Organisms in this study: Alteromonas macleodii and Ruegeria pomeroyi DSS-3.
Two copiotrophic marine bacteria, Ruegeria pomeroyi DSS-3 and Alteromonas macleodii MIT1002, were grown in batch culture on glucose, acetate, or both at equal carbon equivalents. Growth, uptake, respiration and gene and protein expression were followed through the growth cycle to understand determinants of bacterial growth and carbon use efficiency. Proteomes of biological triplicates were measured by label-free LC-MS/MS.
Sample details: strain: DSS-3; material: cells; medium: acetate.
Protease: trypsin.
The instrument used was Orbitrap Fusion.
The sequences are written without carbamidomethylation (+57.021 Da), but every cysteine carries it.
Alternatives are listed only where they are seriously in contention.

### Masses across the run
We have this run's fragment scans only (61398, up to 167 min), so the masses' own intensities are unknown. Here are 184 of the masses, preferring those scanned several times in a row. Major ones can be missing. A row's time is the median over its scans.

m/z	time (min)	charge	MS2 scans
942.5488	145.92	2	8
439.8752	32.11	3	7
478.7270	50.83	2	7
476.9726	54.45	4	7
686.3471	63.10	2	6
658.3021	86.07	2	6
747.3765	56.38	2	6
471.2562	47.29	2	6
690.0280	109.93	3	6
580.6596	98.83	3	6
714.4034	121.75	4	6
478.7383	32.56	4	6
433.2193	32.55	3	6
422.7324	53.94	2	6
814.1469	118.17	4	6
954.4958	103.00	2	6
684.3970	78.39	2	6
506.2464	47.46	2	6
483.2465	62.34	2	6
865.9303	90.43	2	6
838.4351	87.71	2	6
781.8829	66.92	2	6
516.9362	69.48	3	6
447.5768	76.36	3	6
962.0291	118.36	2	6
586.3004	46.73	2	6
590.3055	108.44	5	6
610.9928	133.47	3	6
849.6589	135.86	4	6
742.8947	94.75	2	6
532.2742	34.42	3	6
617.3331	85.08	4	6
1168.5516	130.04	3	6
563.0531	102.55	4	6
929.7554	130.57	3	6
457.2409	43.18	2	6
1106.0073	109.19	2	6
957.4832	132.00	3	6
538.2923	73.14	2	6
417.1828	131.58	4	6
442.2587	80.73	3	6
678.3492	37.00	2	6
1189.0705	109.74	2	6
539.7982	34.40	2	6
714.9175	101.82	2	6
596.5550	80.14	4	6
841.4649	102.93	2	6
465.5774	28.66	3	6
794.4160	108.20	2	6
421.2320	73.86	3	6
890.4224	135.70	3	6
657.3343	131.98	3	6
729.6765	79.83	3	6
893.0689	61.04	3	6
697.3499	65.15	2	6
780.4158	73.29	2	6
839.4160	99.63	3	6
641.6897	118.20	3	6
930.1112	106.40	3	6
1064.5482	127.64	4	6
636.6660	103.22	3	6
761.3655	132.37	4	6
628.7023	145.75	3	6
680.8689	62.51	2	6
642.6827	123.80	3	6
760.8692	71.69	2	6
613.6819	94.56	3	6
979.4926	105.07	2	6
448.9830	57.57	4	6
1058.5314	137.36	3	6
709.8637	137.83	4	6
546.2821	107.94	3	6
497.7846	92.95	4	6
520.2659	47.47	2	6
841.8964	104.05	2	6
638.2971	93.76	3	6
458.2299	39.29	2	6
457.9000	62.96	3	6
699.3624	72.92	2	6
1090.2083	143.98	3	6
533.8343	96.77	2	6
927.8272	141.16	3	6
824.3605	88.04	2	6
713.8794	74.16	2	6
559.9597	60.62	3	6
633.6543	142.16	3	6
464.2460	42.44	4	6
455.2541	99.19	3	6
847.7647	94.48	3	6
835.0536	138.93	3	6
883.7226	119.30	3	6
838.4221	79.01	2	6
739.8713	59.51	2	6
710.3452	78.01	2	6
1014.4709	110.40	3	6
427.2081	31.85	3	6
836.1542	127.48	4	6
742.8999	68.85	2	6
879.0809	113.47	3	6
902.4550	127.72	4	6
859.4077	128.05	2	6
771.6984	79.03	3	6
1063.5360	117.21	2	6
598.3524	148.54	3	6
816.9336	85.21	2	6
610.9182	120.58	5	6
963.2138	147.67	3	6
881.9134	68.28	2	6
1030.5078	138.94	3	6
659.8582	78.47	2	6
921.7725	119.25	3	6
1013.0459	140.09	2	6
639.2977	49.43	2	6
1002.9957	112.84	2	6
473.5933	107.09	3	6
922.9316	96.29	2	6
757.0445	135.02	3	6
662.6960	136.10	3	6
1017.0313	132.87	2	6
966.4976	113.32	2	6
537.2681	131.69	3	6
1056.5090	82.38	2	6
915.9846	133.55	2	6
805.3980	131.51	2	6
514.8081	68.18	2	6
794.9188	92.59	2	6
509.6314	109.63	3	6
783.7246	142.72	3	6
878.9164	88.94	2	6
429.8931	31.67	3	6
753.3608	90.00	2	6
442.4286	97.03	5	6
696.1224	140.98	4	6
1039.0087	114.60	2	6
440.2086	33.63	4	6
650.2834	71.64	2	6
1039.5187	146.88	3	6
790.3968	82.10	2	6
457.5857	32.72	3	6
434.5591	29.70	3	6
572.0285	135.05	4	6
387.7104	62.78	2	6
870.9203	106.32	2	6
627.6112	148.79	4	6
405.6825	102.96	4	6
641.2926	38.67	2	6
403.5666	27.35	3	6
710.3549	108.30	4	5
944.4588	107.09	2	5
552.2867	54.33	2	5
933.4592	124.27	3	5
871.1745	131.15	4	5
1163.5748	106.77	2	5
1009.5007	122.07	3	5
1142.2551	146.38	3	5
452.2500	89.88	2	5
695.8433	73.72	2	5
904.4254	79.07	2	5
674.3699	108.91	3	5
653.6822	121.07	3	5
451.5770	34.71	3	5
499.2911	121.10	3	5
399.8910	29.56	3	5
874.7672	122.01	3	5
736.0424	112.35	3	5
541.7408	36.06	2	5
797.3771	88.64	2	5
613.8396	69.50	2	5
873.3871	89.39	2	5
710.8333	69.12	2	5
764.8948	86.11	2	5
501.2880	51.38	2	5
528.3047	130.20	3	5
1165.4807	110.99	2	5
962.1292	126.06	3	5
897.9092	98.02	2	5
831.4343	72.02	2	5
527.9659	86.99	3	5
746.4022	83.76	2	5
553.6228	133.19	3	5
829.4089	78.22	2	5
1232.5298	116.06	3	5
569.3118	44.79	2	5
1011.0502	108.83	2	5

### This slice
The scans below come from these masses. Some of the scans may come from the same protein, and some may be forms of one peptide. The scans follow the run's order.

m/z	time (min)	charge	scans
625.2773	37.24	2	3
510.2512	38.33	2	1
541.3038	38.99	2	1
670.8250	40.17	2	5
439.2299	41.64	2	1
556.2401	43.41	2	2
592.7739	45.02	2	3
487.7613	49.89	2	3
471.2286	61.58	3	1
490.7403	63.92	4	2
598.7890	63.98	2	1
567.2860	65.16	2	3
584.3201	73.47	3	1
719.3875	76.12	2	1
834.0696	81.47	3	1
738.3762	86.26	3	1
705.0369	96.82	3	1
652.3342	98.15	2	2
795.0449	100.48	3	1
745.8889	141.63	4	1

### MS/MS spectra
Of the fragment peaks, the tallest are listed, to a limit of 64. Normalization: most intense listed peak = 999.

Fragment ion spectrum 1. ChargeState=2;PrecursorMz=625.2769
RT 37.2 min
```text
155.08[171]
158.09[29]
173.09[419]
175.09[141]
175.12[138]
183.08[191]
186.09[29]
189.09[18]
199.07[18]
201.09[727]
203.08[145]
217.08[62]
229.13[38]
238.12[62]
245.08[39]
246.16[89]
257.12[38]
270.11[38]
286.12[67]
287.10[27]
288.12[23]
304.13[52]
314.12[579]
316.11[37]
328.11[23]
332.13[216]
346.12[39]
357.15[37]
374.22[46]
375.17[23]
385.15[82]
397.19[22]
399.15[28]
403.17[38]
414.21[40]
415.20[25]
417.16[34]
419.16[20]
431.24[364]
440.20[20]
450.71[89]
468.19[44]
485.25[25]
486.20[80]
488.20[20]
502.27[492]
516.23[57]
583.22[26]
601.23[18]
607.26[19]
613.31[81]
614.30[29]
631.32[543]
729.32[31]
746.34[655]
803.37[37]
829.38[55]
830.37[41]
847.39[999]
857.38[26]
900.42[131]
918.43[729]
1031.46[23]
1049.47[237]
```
Candidate peptides:
1. EAMATDEAGQAR, probability 0.99
Fragment matches:
158.09: y1-17
173.09: a2
175.09: int(AM-28)
175.12: y1
183.08: b2-18
186.09: int(GQ)
189.09: int(TD-28)
199.07: int(TD-18)
201.09: b2
203.08: int(AM)
217.08: int(TD)
229.13: y2-17
245.08: int(DE)
246.16: y2
257.12: int(AGQ)
270.11: int(ATD-18)
288.12: int(ATD)
304.13: a3
314.12: b3-18
316.11: int(DEA)
328.11: int(TDE-18)
332.13: b3
346.12: int(TDE)
374.22: y3
375.17: a4
385.15: b4-18
403.17: b4
414.21: y4-17
417.16: int(ATDE)
419.16: int(MATD)
431.24: y4
450.71: y9-18(2+)
485.25: y5-17
486.20: b5-18
502.27: y5
516.23: y10-18(2+)
601.23: b6-18
613.31: y6-18
631.32: y6
729.32: y7-17
746.34: y7
829.38: y8-18
847.39: y8
900.42: y9-18
918.43: y9
1031.46: y10-18
1049.47: y10

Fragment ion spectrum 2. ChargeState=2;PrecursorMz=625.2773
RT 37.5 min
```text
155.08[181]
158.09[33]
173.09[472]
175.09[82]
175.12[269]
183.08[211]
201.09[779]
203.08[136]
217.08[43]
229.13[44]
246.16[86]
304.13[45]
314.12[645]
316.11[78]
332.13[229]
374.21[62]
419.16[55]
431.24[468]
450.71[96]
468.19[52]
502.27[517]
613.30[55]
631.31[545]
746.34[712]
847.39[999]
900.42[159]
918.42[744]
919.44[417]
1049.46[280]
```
Same precursor as scan 1 and at about the same time. Shared peaks include scan 1's y3, y4, y5, y6, y7, y8, y9 and y10.
Candidate peptides:
1. EAMATDEAGQAR, probability 0.99
Fragment matches:
158.09: y1-17
173.09: a2
175.09: int(AM-28)
175.12: y1
183.08: b2-18
201.09: b2
203.08: int(AM)
217.08: int(TD)
229.13: y2-17
246.16: y2
304.13: a3
314.12: b3-18
316.11: int(DEA)
332.13: b3
374.21: y3
419.16: int(MATD)
431.24: y4
450.71: y9-18(2+)
502.27: y5
613.30: y6-18
631.31: y6
746.34: y7
847.39: y8
900.42: y9-18
918.42: y9
1049.46: y10

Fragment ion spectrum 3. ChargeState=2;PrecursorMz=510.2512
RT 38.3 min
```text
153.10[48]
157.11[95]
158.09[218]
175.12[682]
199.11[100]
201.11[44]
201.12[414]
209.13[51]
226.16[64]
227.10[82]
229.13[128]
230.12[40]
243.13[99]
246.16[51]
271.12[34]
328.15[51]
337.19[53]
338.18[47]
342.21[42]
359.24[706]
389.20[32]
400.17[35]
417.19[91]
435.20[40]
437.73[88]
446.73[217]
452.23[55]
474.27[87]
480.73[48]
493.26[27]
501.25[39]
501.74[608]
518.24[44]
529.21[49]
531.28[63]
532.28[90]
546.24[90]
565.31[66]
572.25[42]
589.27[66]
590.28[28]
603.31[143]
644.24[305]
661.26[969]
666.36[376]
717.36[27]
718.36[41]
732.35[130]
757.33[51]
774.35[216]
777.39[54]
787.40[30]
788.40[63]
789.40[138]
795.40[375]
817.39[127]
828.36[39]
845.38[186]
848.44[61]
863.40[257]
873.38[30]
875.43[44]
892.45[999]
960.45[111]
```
Candidate peptides:
1. RMEEDIAR, probability 0.99
Fragment matches:
157.11: y1-18
158.09: y1-17
175.12: y1
229.13: y2-17
246.16: y2
271.12: b2-17
342.21: y3-17
359.24: y3
389.20: a3
400.17: b3-17
417.19: b3
474.27: y4
501.25: prec-18(2+)
501.74: prec-17(2+)
518.24: a4
529.21: b4-17
546.24: b4
603.31: y5
644.24: b5-17
661.26: b5
732.35: y6
757.33: b6-17
774.35: b6
817.39: a7
828.36: b7-17
845.38: b7
863.40: y7
Likely interfering peptide: KPETINYR, charge 2, m/z 510.78; its peaks: b2 226.16, y2 338.18, y3 452.23, y4 565.31, y5 666.36, y6 795.40, y7 892.45

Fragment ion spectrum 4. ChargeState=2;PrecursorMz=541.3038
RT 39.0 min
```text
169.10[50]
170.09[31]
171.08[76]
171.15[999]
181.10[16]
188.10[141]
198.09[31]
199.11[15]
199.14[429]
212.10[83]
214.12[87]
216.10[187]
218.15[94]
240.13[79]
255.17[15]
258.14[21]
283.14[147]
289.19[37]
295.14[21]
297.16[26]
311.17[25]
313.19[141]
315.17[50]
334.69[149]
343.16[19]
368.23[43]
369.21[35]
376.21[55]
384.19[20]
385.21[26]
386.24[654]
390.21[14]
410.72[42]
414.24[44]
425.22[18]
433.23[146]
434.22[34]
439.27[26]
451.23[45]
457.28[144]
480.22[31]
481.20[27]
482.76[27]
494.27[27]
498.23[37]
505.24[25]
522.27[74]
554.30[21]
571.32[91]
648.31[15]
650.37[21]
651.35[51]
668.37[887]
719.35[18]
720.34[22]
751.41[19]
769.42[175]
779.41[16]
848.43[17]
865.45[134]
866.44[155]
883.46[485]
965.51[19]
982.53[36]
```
Candidate peptides:
1. VVNTPNAPAAK, probability 0.99
Fragment matches:
169.10: int(AP)
171.15: a2
181.10: int(TP-18)
188.10: int(NT-28)
198.09: int(NT-18)
199.11: int(TP)
199.14: b2
212.10: int(PN)
214.12: int(VN)
216.10: int(NT)
218.15: y2
240.13: int(APA)
283.14: int(PNA)
289.19: y3
297.16: int(VNT-18)
311.17: int(APAA)
313.19: b3
315.17: int(VNT)
334.69: y7(2+)
368.23: y4-18
369.21: y4-17
376.21: y8-18(2+)
384.19: int(TPNA)
385.21: y8(2+)
386.24: y4
414.24: b4
433.23: y9-18(2+)
451.23: int(PNAPA)
457.28: y5
482.76: y10-18(2+)
522.27: int(PNAPAA)
554.30: y6-17
571.32: y6
651.35: y7-17
668.37: y7
751.41: y8-18
769.42: y8
865.45: y9-18
866.44: y9-17
883.46: y9
965.51: y10-17
982.53: y10

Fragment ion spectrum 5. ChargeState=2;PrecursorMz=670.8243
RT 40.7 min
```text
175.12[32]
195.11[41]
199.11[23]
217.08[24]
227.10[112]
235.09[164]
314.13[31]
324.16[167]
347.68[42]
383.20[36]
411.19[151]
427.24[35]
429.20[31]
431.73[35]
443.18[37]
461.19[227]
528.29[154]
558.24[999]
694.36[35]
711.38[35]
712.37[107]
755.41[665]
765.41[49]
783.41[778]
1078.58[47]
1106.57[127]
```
Candidate peptides:
1. RAGAATPSAPPESE, probability 0.90
Fragment matches:
195.11: int(PP)
199.11: int(TP)
217.08: y2-18
227.10: int(PE)
235.09: y2
314.13: int(PES)
324.16: int(PPE)
347.68: b8-18(2+)
411.19: int(PPES)
427.24: b5
431.73: b10-18(2+)
443.18: y4-18
461.19: y4
528.29: b6
558.24: y5
694.36: b8-18
712.37: b8
755.41: a9
765.41: b9-18
783.41: b9

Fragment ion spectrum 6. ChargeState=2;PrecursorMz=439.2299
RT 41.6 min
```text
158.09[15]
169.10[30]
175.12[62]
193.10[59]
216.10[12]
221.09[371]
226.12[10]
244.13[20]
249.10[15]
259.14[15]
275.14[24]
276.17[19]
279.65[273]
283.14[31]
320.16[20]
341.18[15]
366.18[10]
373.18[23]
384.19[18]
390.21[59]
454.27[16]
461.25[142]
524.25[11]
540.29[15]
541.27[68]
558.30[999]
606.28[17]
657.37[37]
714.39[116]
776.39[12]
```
Candidate peptides:
1. YGVPANTR, probability 0.99
Fragment matches:
158.09: y1-17
169.10: int(PA)
175.12: y1
193.10: a2
216.10: int(NT)
221.09: b2
259.14: y2-17
276.17: y2
279.65: y5(2+)
283.14: int(PAN)
320.16: b3
373.18: y3-17
384.19: int(PANT)
390.21: y3
461.25: y4
540.29: y5-18
541.27: y5-17
558.30: y5
657.37: y6
714.39: y7

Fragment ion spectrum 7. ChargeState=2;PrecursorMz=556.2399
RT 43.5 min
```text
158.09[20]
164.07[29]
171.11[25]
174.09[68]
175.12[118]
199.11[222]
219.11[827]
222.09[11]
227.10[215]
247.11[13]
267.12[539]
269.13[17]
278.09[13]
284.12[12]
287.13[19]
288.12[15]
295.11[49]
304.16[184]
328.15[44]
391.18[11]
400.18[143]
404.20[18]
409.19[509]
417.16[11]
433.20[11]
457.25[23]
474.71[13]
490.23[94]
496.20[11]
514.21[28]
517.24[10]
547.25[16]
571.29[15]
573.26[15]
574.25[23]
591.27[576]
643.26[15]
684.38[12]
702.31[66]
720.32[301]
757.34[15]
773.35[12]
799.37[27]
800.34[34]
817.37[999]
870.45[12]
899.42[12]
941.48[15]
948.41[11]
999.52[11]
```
Candidate peptides:
1. YMPETGEER, probability 0.99
Fragment matches:
158.09: y1-17
175.12: y1
199.11: int(PE-28)
227.10: int(PE)
267.12: a2
287.13: y2-17
288.12: int(ETG)
295.11: b2
304.16: y2
328.15: int(PET)
400.18: y7-18(2+)
409.19: y7(2+)
417.16: int(ETGE)
433.20: y3
474.71: y8(2+)
490.23: y4
514.21: int(PETGE)
573.26: y5-18
574.25: y5-17
591.27: y5
643.26: int(PETGEE)
702.31: y6-18
720.32: y6
800.34: y7-17
817.37: y7
948.41: y8
Likely interfering peptide: VAAADLNGQPR, charge 2, m/z 556.30; its peaks: b2 171.11, y4 457.25, y5 571.29, y6 684.38, y8 870.45, y9 941.48

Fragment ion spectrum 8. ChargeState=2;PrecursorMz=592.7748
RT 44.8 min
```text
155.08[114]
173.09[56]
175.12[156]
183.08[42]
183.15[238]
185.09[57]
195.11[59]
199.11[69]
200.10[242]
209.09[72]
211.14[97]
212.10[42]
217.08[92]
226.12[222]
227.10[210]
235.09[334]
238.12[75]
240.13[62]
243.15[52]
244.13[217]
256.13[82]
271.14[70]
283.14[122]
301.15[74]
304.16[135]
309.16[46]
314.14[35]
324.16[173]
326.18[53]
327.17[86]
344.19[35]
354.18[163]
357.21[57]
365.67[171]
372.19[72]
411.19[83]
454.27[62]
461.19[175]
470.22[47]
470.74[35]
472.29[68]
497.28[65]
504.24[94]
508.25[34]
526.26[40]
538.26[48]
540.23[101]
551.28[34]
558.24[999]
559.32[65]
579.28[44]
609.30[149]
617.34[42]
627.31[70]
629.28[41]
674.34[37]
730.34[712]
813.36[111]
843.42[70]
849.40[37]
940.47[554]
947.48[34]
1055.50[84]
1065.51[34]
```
Compared with scan 5, the neutral mass is about 156.10 Da lighter. Shared peaks include scan 5's y2, y4 and y5. Shifted by that mass: scan 5's b5 to 271.14 (b4 here), b6 to 372.19 (b5 here), b9 to 627.31 (b8 here).
Candidate peptides:
1. AGAATPSAPPESE, probability 0.99
Fragment matches:
200.10: b3
217.08: y2-18
235.09: y2
238.12: int(PSA-18)
243.15: a4
256.13: int(PSA)
271.14: b4
301.15: int(GAAT)
314.14: int(PES)
324.16: int(PPE)
344.19: a5
354.18: b5-18
372.19: b5
411.19: int(PPES)
461.19: y4
538.26: b7-18
540.23: y5-18
558.24: y5
579.28: int(PSAPPE)
609.30: b8-18
627.31: b8
629.28: y6
813.36: y8
Likely interfering peptide: KDPLPEAEER, charge 2, m/z 592.30; its peaks: y1 175.12, b2 244.13, y2 304.16, b4 454.27, y4 504.24, y6 730.34, y7 843.42, y8 940.47, y9 1055.50

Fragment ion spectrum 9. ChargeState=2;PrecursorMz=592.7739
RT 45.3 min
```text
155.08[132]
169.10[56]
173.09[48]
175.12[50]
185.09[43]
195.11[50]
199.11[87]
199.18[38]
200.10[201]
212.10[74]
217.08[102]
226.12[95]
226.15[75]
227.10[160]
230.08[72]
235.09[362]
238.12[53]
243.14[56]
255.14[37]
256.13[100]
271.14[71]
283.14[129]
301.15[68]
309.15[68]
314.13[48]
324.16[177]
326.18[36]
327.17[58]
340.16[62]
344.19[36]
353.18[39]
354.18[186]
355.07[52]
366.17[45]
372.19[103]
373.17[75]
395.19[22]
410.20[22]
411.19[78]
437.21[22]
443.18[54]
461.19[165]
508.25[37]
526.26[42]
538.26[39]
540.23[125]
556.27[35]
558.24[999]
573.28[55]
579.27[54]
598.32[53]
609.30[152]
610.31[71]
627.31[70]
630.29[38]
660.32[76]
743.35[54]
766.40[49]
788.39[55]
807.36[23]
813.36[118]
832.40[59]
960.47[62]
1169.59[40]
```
The same precursor as scan 8. Recurring here: that scan's b3, b4, b5, b8, y2, y4, y5 and y8.
Candidate peptides:
1. AGAATPSAPPESE, probability 0.99
Fragment matches:
155.08: int(AT-18)
169.10: int(AP)
173.09: int(AT)
185.09: int(PS)
195.11: int(PP)
199.11: int(TP)
200.10: b3
217.08: y2-18
227.10: int(PE)
235.09: y2
238.12: int(PSA-18)
243.14: a4
256.13: int(PSA)
271.14: b4
314.13: int(PES)
324.16: int(PPE)
344.19: a5
353.18: int(PSAP)
354.18: b5-18
372.19: b5
395.19: int(APPE)
411.19: int(PPES)
443.18: y4-18
461.19: y4
538.26: b7-18
540.23: y5-18
558.24: y5
579.27: int(PSAPPE)
609.30: b8-18
627.31: b8
813.36: y8

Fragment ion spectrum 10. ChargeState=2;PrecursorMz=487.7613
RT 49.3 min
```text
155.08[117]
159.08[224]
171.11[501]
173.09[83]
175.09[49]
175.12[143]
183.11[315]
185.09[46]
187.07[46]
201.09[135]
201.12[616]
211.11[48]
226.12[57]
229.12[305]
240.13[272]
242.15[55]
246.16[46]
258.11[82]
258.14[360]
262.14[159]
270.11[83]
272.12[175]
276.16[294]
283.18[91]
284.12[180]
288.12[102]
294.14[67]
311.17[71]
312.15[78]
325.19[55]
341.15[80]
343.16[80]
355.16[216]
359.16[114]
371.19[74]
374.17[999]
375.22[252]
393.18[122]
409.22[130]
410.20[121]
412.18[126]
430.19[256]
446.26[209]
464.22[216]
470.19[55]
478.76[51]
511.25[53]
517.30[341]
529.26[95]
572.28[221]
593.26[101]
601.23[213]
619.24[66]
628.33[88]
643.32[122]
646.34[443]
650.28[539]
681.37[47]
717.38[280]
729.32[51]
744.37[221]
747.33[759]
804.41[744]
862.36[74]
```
Candidate peptides:
1. GLSAEAAVEK, probability 0.99
Fragment matches:
171.11: b2
240.13: b3-18
242.15: int(AAV)
258.14: b3
270.11: int(SAE-18)
272.12: int(AEA)
276.16: y2
288.12: int(SAE)
311.17: b4-18
343.16: int(AEAA)
359.16: int(SAEA)
371.19: int(EAAV)
375.22: y3
446.26: y4
478.76: prec-18(2+)
511.25: b6-18
517.30: y5
529.26: b6
628.33: y6-18
646.34: y6
717.38: y7
804.41: y8
Likely interfering peptide: IDPGEAMDK, charge 2, m/z 488.23; its peaks: b2 229.12, y2 262.14, y3 393.18, y4 464.22, y5 593.26, y6 650.28, y7 747.33, y8 862.36

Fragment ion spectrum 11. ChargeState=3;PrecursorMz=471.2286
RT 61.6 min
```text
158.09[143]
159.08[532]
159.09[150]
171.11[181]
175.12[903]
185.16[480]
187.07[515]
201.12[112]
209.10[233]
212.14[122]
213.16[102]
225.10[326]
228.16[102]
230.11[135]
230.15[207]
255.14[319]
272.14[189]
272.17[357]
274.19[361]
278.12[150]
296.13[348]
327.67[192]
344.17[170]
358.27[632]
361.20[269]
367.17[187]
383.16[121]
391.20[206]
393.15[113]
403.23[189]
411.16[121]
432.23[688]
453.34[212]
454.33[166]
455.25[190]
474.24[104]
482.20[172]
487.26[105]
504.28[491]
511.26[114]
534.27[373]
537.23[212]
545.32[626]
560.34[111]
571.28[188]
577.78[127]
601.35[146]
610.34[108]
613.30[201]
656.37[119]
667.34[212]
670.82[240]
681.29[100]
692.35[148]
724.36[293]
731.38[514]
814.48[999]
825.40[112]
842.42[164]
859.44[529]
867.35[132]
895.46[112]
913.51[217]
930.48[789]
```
Candidate peptides:
1. ADASHAQGELAWR, probability 0.99
Fragment matches:
158.09: y1-17
159.08: a2
159.09: W immonium
175.12: y1
187.07: b2
209.10: int(HA)
225.10: int(SH)
230.11: a3
278.12: int(ASH-18)
296.13: int(ASH)
344.17: y2-17
361.20: y2
367.17: int(ASHA)
411.16: int(DASH)
432.23: y3
482.20: b5
534.27: y9(2+)
545.32: y4
577.78: y10(2+)
613.30: y11(2+)
670.82: y12(2+)
681.29: b7
731.38: y6
842.42: y7-17
859.44: y7
867.35: b9
930.48: y8

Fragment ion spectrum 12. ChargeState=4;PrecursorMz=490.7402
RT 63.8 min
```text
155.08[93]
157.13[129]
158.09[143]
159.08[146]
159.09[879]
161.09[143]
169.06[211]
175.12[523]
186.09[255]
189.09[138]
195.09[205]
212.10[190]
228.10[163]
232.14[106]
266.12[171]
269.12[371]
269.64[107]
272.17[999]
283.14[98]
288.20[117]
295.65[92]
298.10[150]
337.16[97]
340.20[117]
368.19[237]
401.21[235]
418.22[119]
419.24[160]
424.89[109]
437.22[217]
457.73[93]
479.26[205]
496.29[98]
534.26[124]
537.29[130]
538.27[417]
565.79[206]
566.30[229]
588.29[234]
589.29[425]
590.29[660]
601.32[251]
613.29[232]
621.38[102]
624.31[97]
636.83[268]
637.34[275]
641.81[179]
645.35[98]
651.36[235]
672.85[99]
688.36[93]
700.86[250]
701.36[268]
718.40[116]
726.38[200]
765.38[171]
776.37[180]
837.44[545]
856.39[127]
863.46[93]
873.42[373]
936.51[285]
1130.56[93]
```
Candidate peptides:
1. GSTGQEGAAAGHVWLHEPR, probability 0.99
Fragment matches:
158.09: y1-17
159.08: int(TG)
159.09: W immonium
161.09: int(ST-28)
175.12: y1
186.09: int(GQ)
189.09: int(ST)
195.09: int(GH)
228.10: b3-18
266.12: int(AGH)
269.64: y4(2+)
272.17: y2
337.16: int(AAGH)
401.21: y3
424.89: y11(3+)
537.29: y8(2+)
538.27: y4
565.79: y9(2+)
566.30: y9(2+) isotope
601.32: y10(2+)
636.83: y11(2+)
637.34: y11(2+) isotope
651.36: y5
700.86: y13(2+)
701.36: y13(2+) isotope
765.38: y14(2+)
837.44: y6
936.51: y7

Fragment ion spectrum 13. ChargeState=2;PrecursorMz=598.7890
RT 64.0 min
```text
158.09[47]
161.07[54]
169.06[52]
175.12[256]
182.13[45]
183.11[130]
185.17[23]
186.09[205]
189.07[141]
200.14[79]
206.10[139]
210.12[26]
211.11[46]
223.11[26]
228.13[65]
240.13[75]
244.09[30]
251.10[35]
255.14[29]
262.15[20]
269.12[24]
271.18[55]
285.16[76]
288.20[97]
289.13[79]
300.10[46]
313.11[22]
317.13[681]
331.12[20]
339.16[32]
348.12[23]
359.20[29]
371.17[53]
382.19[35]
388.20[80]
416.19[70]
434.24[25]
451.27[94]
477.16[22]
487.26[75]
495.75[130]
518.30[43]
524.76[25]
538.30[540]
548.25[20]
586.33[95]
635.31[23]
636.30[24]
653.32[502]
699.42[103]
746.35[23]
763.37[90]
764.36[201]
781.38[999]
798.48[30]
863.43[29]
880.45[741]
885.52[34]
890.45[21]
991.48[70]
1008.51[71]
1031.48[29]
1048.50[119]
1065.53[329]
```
Candidate peptides:
1. MGQVQDSYLR, probability 0.99
Fragment matches:
158.09: y1-17
161.07: a2
175.12: y1
186.09: int(GQ)
189.07: b2
200.14: int(QV-28)
223.11: int(SY-28)
228.13: int(QV)
244.09: int(QD)
251.10: int(SY)
271.18: y2-17
285.16: int(GQV)
288.20: y2
289.13: a3
300.10: b3-17
313.11: int(QDS-18)
317.13: b3
331.12: int(QDS)
382.19: y6-18(2+)
388.20: a4
416.19: b4
434.24: y3-17
451.27: y3
495.75: y8-18(2+)
524.76: y9-17(2+)
538.30: y4
635.31: y5-18
636.30: y5-17
653.32: y5
763.37: y6-18
764.36: y6-17
781.38: y6
863.43: y7-17
880.45: y7
991.48: y8-17
1008.51: y8
1048.50: y9-17
1065.53: y9

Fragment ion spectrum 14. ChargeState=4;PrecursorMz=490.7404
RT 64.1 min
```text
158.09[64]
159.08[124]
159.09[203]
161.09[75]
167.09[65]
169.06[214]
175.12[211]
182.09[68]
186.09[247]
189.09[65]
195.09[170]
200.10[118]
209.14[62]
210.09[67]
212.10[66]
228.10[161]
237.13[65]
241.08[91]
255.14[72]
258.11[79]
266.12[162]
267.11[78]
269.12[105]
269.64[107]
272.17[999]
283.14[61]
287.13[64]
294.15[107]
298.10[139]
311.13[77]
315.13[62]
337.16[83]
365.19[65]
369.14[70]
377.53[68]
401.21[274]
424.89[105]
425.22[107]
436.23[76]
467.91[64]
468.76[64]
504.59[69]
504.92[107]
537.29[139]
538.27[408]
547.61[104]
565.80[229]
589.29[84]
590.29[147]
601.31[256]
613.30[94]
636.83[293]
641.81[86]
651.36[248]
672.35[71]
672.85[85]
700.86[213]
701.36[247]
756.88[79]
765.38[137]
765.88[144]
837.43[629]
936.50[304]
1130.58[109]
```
Same precursor as scan 12 and at about the same time. Recurring here: that scan's y7, y8(2+), y9(2+), y10(2+), y11(2+), y11(3+), y13(2+) and y14(2+).
Candidate peptides:
1. GSTGQEGAAAGHVWLHEPR, probability 0.99
Fragment matches:
158.09: y1-17
159.08: int(TG)
159.09: W immonium
161.09: int(ST-28)
167.09: int(GH-28)
175.12: y1
186.09: int(GQ)
189.09: int(ST)
195.09: int(GH)
200.10: int(GAA)
209.14: int(HV-28)
228.10: b3-18
237.13: int(HV)
255.14: y2-17
258.11: int(QE)
266.12: int(AGH)
267.11: int(HE)
269.12: int(TGQ-18)
269.64: y4(2+)
272.17: y2
287.13: int(TGQ)
294.15: int(GHV)
315.13: int(GQE)
337.16: int(AAGH)
365.19: int(AGHV)
377.53: y9(3+)
401.21: y3
424.89: y11(3+)
425.22: y11(3+) isotope
468.76: y7(2+)
537.29: y8(2+)
538.27: y4
565.80: y9(2+)
601.31: y10(2+)
636.83: y11(2+)
651.36: y5
672.35: y12(2+)
672.85: y12(2+) isotope
700.86: y13(2+)
701.36: y13(2+) isotope
756.88: y14-17(2+)
765.38: y14(2+)
765.88: y14(2+) isotope
837.43: y6
936.50: y7
1130.58: y9

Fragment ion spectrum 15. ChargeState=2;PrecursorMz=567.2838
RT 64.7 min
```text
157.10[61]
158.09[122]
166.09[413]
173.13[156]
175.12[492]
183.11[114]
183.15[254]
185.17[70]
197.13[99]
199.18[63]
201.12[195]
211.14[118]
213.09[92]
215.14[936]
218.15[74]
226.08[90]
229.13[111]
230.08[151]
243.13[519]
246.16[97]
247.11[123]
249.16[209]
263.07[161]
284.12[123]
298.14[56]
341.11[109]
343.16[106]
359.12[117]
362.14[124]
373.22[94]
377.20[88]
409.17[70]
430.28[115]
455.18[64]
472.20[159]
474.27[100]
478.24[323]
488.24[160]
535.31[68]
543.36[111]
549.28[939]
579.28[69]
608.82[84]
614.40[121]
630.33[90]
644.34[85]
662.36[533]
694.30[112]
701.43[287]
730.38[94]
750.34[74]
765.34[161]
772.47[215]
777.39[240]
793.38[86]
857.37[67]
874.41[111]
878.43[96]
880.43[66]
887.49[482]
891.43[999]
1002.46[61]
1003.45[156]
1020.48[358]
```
Candidate peptides:
1. IENDIATMAR, probability 0.99
Fragment matches:
158.09: y1-17
175.12: y1
215.14: a2
229.13: y2-17
230.08: int(ND)
243.13: b2
246.16: y2
341.11: int(END-18)
343.16: int(NDI)
359.12: int(END)
377.20: y3
455.18: b4-17
472.20: b4
478.24: y4
549.28: y5
662.36: y6
777.39: y7
874.41: y8-17
891.43: y8
1002.46: y9-18
1003.45: y9-17
1020.48: y9

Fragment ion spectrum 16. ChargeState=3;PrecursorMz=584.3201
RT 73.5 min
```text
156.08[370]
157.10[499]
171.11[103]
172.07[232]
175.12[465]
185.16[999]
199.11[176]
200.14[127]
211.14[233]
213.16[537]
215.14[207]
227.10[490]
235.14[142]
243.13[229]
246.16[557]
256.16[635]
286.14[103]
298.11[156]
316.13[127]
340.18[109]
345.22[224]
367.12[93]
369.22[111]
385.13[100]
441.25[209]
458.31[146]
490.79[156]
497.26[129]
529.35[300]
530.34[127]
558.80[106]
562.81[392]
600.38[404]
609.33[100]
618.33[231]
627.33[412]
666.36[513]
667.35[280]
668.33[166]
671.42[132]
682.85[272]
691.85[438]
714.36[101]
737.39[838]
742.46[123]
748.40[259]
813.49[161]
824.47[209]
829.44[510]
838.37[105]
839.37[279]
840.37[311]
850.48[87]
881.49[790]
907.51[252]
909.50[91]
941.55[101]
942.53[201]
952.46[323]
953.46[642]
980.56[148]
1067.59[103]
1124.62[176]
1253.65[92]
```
Candidate peptides:
1. GVVLEEGSVGSHAAIVAR, probability 0.99
Fragment matches:
157.10: b2
171.11: int(VA)
175.12: y1
185.16: int(VL-28)
213.16: int(VL)
215.14: int(LE-28)
243.13: int(LE)
246.16: y2
256.16: b3
345.22: y3
441.25: y9(2+)
458.31: y4
490.79: y10(2+)
529.35: y5
562.81: y12(2+)
600.38: y6
609.33: b6-18
618.33: y13-18(2+)
627.33: b6
682.85: y14-18(2+)
691.85: y14(2+)
748.40: y15(2+)
824.47: y8
881.49: y9
980.56: y10
1067.59: y11
1124.62: y12
1253.65: y13

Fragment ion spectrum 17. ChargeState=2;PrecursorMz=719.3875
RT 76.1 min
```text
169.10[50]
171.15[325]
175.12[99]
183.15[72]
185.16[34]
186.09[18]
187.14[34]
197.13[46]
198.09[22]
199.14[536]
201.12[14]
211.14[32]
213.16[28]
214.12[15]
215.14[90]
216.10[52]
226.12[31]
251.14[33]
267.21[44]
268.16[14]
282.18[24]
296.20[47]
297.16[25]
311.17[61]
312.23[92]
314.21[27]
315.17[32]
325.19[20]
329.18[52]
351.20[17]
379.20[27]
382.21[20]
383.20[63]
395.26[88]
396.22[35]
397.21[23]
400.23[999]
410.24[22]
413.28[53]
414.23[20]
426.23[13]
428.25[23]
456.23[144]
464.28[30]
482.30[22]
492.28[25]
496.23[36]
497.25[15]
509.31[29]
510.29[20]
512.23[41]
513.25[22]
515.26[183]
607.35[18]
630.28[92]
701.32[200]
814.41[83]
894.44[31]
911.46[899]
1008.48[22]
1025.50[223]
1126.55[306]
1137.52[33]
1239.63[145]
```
Candidate peptides:
1. VVITNPIADDPQR, probability 0.99
Fragment matches:
171.15: a2
175.12: y1
183.15: int(PI-28)
185.16: int(VI-28)
187.14: int(IT-28)
197.13: int(IT-18)
198.09: int(TN-18)
199.14: b2
211.14: int(PI)
213.16: int(VI)
215.14: int(IT)
216.10: int(TN)
226.12: int(PQ)
282.18: int(PIA)
296.20: int(VIT-18)
311.17: int(ITN-18)
312.23: b3
314.21: int(VIT)
325.19: int(NPI)
329.18: int(ITN)
383.20: y3-17
395.26: b4-18
396.22: int(NPIA)
397.21: int(PIAD)
400.23: y3
413.28: b4
426.23: int(ITNP)
428.25: int(VITN)
456.23: y8(2+)
497.25: y4-18
509.31: b5-18
510.29: b5-17
512.23: int(PIADD)
515.26: y4
630.28: y5
701.32: y6
814.41: y7
911.46: y8
1025.50: y9
1126.55: y10
1239.63: y11

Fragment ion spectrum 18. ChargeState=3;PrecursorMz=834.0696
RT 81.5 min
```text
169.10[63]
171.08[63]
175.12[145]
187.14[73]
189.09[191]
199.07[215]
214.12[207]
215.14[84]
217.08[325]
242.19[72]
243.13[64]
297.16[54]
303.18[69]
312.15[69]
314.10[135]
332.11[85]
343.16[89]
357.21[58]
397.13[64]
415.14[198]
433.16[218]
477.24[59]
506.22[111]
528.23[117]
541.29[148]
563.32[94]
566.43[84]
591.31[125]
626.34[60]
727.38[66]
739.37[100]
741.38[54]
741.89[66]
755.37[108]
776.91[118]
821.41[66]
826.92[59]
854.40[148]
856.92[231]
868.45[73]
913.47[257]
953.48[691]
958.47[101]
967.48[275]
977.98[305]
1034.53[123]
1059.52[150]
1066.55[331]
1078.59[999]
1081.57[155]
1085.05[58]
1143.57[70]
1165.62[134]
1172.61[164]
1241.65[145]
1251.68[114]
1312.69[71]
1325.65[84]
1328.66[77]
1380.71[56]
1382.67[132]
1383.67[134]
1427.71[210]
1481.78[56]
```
Candidate peptides:
1. DTDTLELCATEGLKPESVHQTR, probability 0.99
Fragment matches:
175.12: y1
187.14: int(TL-28)
189.09: a2
199.07: b2-18
215.14: int(TL)
217.08: b2
243.13: int(LE)
314.10: b3-18
332.11: b3
415.14: b4-18
433.16: b4
477.24: y8(2+)
528.23: b5-18
541.29: y4
626.34: y11(2+)
727.38: y6
741.38: y13(2+)
741.89: y13(2+) isotope
776.91: y14(2+)
856.92: y15(2+)
913.47: y16(2+)
953.48: y8
977.98: y17(2+)
1034.53: y18(2+)
1081.57: y9
1085.05: y19(2+)
1251.68: y11
1380.71: y12
1481.78: y13
Likely interfering peptide: LKDAYPILYTSATGR, charge 2, m/z 834.95; its peaks: b2 242.19, b3 357.21, b5 591.31, y7 755.37, y8 868.45, y10 1078.59, y11 1241.65, y12 1312.69, y13 1427.71

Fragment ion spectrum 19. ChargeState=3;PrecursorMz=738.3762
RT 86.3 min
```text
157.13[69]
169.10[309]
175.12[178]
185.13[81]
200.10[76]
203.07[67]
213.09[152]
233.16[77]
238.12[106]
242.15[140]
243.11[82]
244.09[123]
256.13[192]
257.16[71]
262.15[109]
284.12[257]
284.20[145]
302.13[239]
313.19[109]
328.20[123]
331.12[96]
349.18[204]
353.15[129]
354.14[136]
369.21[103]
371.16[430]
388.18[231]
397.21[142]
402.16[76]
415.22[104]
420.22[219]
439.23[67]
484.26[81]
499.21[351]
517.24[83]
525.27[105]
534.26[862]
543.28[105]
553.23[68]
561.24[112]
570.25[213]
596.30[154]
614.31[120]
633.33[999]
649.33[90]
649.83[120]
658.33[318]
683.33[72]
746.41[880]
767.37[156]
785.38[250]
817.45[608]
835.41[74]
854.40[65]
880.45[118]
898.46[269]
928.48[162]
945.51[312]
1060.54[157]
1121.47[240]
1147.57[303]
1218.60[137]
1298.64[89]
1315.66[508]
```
Candidate peptides:
1. ETALQAGGGIPASDQALVNASSR, probability 0.99
Fragment matches:
157.13: int(AL-28)
169.10: int(PA)
175.12: y1
185.13: int(AL)
200.10: int(QA)
203.07: int(SD)
213.09: b2-18
238.12: int(PAS-18)
242.15: int(LQ)
243.11: int(AGGG)
244.09: int(DQ)
256.13: int(PAS)
262.15: y2
284.12: b3-18
284.20: int(ALV)
302.13: b3
313.19: int(ALQ)
331.12: int(SDQ)
349.18: y3
369.21: int(IPAS)
371.16: int(PASD)
397.21: b4-18
402.16: int(ASDQ)
415.22: b4
420.22: y4
499.21: int(PASDQ)
517.24: y5-17
534.26: y5
543.28: b5
570.25: int(PASDQA)
596.30: b6-18
614.31: b6
633.33: y6
649.33: y13-18(2+)
649.83: y13-17(2+)
658.33: y13(2+)
746.41: y7
767.37: b9-18
785.38: b9
817.45: y8
880.45: b10-18
898.46: b10
928.48: y9-17
945.51: y9
1060.54: y10
1147.57: y11
1218.60: y12
1298.64: y13-17
1315.66: y13

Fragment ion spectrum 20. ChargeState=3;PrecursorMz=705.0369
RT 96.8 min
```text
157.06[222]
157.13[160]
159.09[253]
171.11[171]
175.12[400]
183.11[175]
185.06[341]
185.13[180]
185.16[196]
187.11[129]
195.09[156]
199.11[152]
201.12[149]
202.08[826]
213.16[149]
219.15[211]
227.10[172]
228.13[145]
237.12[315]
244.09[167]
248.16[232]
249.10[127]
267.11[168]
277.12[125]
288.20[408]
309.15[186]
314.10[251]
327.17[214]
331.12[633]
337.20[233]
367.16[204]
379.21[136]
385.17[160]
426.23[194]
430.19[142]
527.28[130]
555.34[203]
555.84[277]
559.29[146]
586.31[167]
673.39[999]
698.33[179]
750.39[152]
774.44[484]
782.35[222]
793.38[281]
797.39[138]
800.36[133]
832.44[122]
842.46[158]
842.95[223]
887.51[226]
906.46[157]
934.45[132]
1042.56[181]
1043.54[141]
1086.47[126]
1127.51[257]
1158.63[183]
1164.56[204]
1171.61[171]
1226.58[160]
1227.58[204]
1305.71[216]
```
Candidate peptides:
1. SNEVALGHFGDVLTPTQVTK, probability 0.99
Fragment matches:
185.06: b2-17
202.08: b2
248.16: y2
309.15: int(PTQ-18)
314.10: b3-17
327.17: int(PTQ)
331.12: b3
337.20: y6(2+)
379.21: y7-17(2+)
426.23: int(PTQV)
430.19: b4
527.28: int(PTQVT)
673.39: y6
750.39: y14(2+)
774.44: y7
842.46: y16(2+)
887.51: y8
1127.51: b11
1158.63: y11
1226.58: b12
1227.58: b12 isotope
1305.71: y12

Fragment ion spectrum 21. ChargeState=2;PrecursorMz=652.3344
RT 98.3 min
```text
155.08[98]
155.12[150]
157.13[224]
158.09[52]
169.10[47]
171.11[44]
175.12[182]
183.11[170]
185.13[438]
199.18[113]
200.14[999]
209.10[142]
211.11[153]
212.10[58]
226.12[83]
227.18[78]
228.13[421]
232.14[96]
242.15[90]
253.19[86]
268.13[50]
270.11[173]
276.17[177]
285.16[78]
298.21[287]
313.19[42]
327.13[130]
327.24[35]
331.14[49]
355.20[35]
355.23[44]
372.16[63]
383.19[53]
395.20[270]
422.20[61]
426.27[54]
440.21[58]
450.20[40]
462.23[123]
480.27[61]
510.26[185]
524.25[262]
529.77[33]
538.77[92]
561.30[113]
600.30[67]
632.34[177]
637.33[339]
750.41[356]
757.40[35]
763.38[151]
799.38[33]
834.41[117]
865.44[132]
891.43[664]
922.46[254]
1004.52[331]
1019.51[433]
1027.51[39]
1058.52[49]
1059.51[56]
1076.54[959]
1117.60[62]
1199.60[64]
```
Candidate peptides:
1. NIGPGDLLEYGR, probability 0.99
Fragment matches:
155.08: int(GP)
158.09: y1-17
171.11: int(IG)
175.12: y1
199.18: int(LL-28)
200.14: a2
211.11: b2-17
212.10: int(GPG)
227.18: int(LL)
228.13: b2
232.14: y2
268.13: b3-17
270.11: int(PGD)
285.16: b3
327.13: int(GPGD)
383.19: int(PGDL)
395.20: y3
422.20: b5-17
510.26: y9(2+)
524.25: y4
529.77: y10-18(2+)
538.77: y10(2+)
637.33: y5
750.41: y6
865.44: y7
922.46: y8
1019.51: y9
1058.52: y10-18
1059.51: y10-17
1076.54: y10
Likely interfering peptide: ALILGAMAVGETR, charge 2, m/z 651.37; its peaks: b2 185.13, y2 276.17, b3 298.21, y4 462.23, y5 561.30, y6 632.34, y7 763.38, y8 834.41, y9 891.43, y10 1004.52, y11 1117.60

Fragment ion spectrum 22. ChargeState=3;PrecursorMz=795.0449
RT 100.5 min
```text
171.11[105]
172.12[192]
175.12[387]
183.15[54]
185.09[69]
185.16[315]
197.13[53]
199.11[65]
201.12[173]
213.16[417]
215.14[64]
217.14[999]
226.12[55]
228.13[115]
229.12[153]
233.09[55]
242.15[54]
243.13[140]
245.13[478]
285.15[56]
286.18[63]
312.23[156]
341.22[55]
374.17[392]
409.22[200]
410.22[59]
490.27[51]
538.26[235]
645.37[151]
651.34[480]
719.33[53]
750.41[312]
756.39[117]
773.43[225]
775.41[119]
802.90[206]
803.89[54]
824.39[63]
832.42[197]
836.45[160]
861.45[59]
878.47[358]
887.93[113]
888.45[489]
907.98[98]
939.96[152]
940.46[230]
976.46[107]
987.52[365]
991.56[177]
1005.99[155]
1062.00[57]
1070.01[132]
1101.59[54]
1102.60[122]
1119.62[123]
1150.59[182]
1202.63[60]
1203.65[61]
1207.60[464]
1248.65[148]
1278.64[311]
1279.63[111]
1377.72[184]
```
Candidate peptides:
1. MLEMSQN[Deamidated]GDKEQLQVLEAYR, probability 0.80
2. something unlisted, probability 0.20
Fragment matches:
175.12: y1
185.16: int(VL-28)
213.16: int(VL)
215.14: int(LE-28)
217.14: a2
228.13: int(QV)
242.15: int(QL)
243.13: int(LE)
245.13: b2
341.22: int(LQV)
374.17: b3
409.22: y3
538.26: y4
651.34: y5
750.41: y6
832.42: y14(2+)
861.45: y7-17
878.47: y7
887.93: y15-17(2+)
939.96: y16(2+)
940.46: y16(2+) isotope
991.56: y8
1070.01: y18(2+)
1101.59: y9-18
1102.60: y9-17
1119.62: y9
1248.65: y10

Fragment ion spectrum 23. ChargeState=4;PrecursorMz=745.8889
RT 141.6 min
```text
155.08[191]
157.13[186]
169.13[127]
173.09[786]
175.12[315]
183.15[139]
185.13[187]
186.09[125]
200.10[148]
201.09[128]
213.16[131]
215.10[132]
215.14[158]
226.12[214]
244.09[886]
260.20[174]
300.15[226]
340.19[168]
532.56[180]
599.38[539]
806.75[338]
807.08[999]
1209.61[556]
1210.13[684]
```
Candidate peptides: unidentified

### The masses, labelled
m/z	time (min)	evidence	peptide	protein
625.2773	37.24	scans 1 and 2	EAMATDEAGQAR	phosphoenolpyruvate--protein phosphotransferase (Q5LP18)
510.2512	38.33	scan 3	RMEEDIAR	phosphoenolpyruvate--protein phosphotransferase (Q5LP18)
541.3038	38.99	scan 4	VVNTPNAPAAK	phosphoenolpyruvate--protein phosphotransferase (Q5LP18)
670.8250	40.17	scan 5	RAGAATPSAPPESE	Uncharacterized protein (Q5LN40)
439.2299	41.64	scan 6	YGVPANTR	Uncharacterized protein (Q5LN40)
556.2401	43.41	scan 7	YMPETGEER	phosphoenolpyruvate--protein phosphotransferase (Q5LP18)
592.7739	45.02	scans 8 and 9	AGAATPSAPPESE	Uncharacterized protein (Q5LN40)
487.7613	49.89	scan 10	GLSAEAAVEK	phosphoenolpyruvate--protein phosphotransferase (Q5LP18)
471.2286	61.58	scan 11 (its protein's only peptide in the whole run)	ADASHAQGELAWR	atpI (rests on one peptide)
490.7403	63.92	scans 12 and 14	GSTGQEGAAAGHVWLHEPR	phosphoenolpyruvate--protein phosphotransferase (Q5LP18)
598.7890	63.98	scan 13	MGQVQDSYLR	phosphoenolpyruvate--protein phosphotransferase (Q5LP18)
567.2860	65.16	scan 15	IENDIATMAR	Bordetella uptake gene family protein (Q5LVD3)
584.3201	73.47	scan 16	GVVLEEGSVGSHAAIVAR	phosphoenolpyruvate--protein phosphotransferase (Q5LP18)
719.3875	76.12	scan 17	VVITNPIADDPQR	phosphoenolpyruvate--protein phosphotransferase (Q5LP18)
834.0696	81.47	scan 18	DTDTLELCATEGLKPESVHQTR	phosphoenolpyruvate--protein phosphotransferase (Q5LP18)
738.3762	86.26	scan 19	ETALQAGGGIPASDQALVNASSR	Uncharacterized protein (Q5LN40)
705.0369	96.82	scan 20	SNEVALGHFGDVLTPTQVTK	Bordetella uptake gene family protein (Q5LVD3)
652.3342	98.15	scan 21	NIGPGDLLEYGR	phosphoenolpyruvate--protein phosphotransferase (Q5LP18)
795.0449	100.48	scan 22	MLEMSQN[Deamidated]GDKEQLQVLEAYR (uncertain)	phosphoenolpyruvate--protein phosphotransferase (Q5LP18), if the peptide is right
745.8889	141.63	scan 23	unassigned	-

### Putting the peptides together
- Scans 1, 2, 3, 4, 7, 10, 12, 13, 14, 16, 17, 18 and 21: 11 peptides of phosphoenolpyruvate--protein phosphotransferase (SPO3034, Q5LP18). These scans cover residues 18-29, 53-74, 91-101, 105-113, 185-216, 265-282, 291-300, 338-349 and 353-370 of its 747 residues. Scan 22 may belong here too.
- Scans 5, 6, 8, 9 and 19: 4 peptides of Uncharacterized protein (SPO3372, Q5LN40). These scans cover residues 99-129 and 177-190 of its 190 residues.
- Scans 15 and 20: 2 peptides of Bordetella uptake gene family protein (SPO0769, Q5LVD3). These scans cover residues 181-200 and 331-340 of its 346 residues.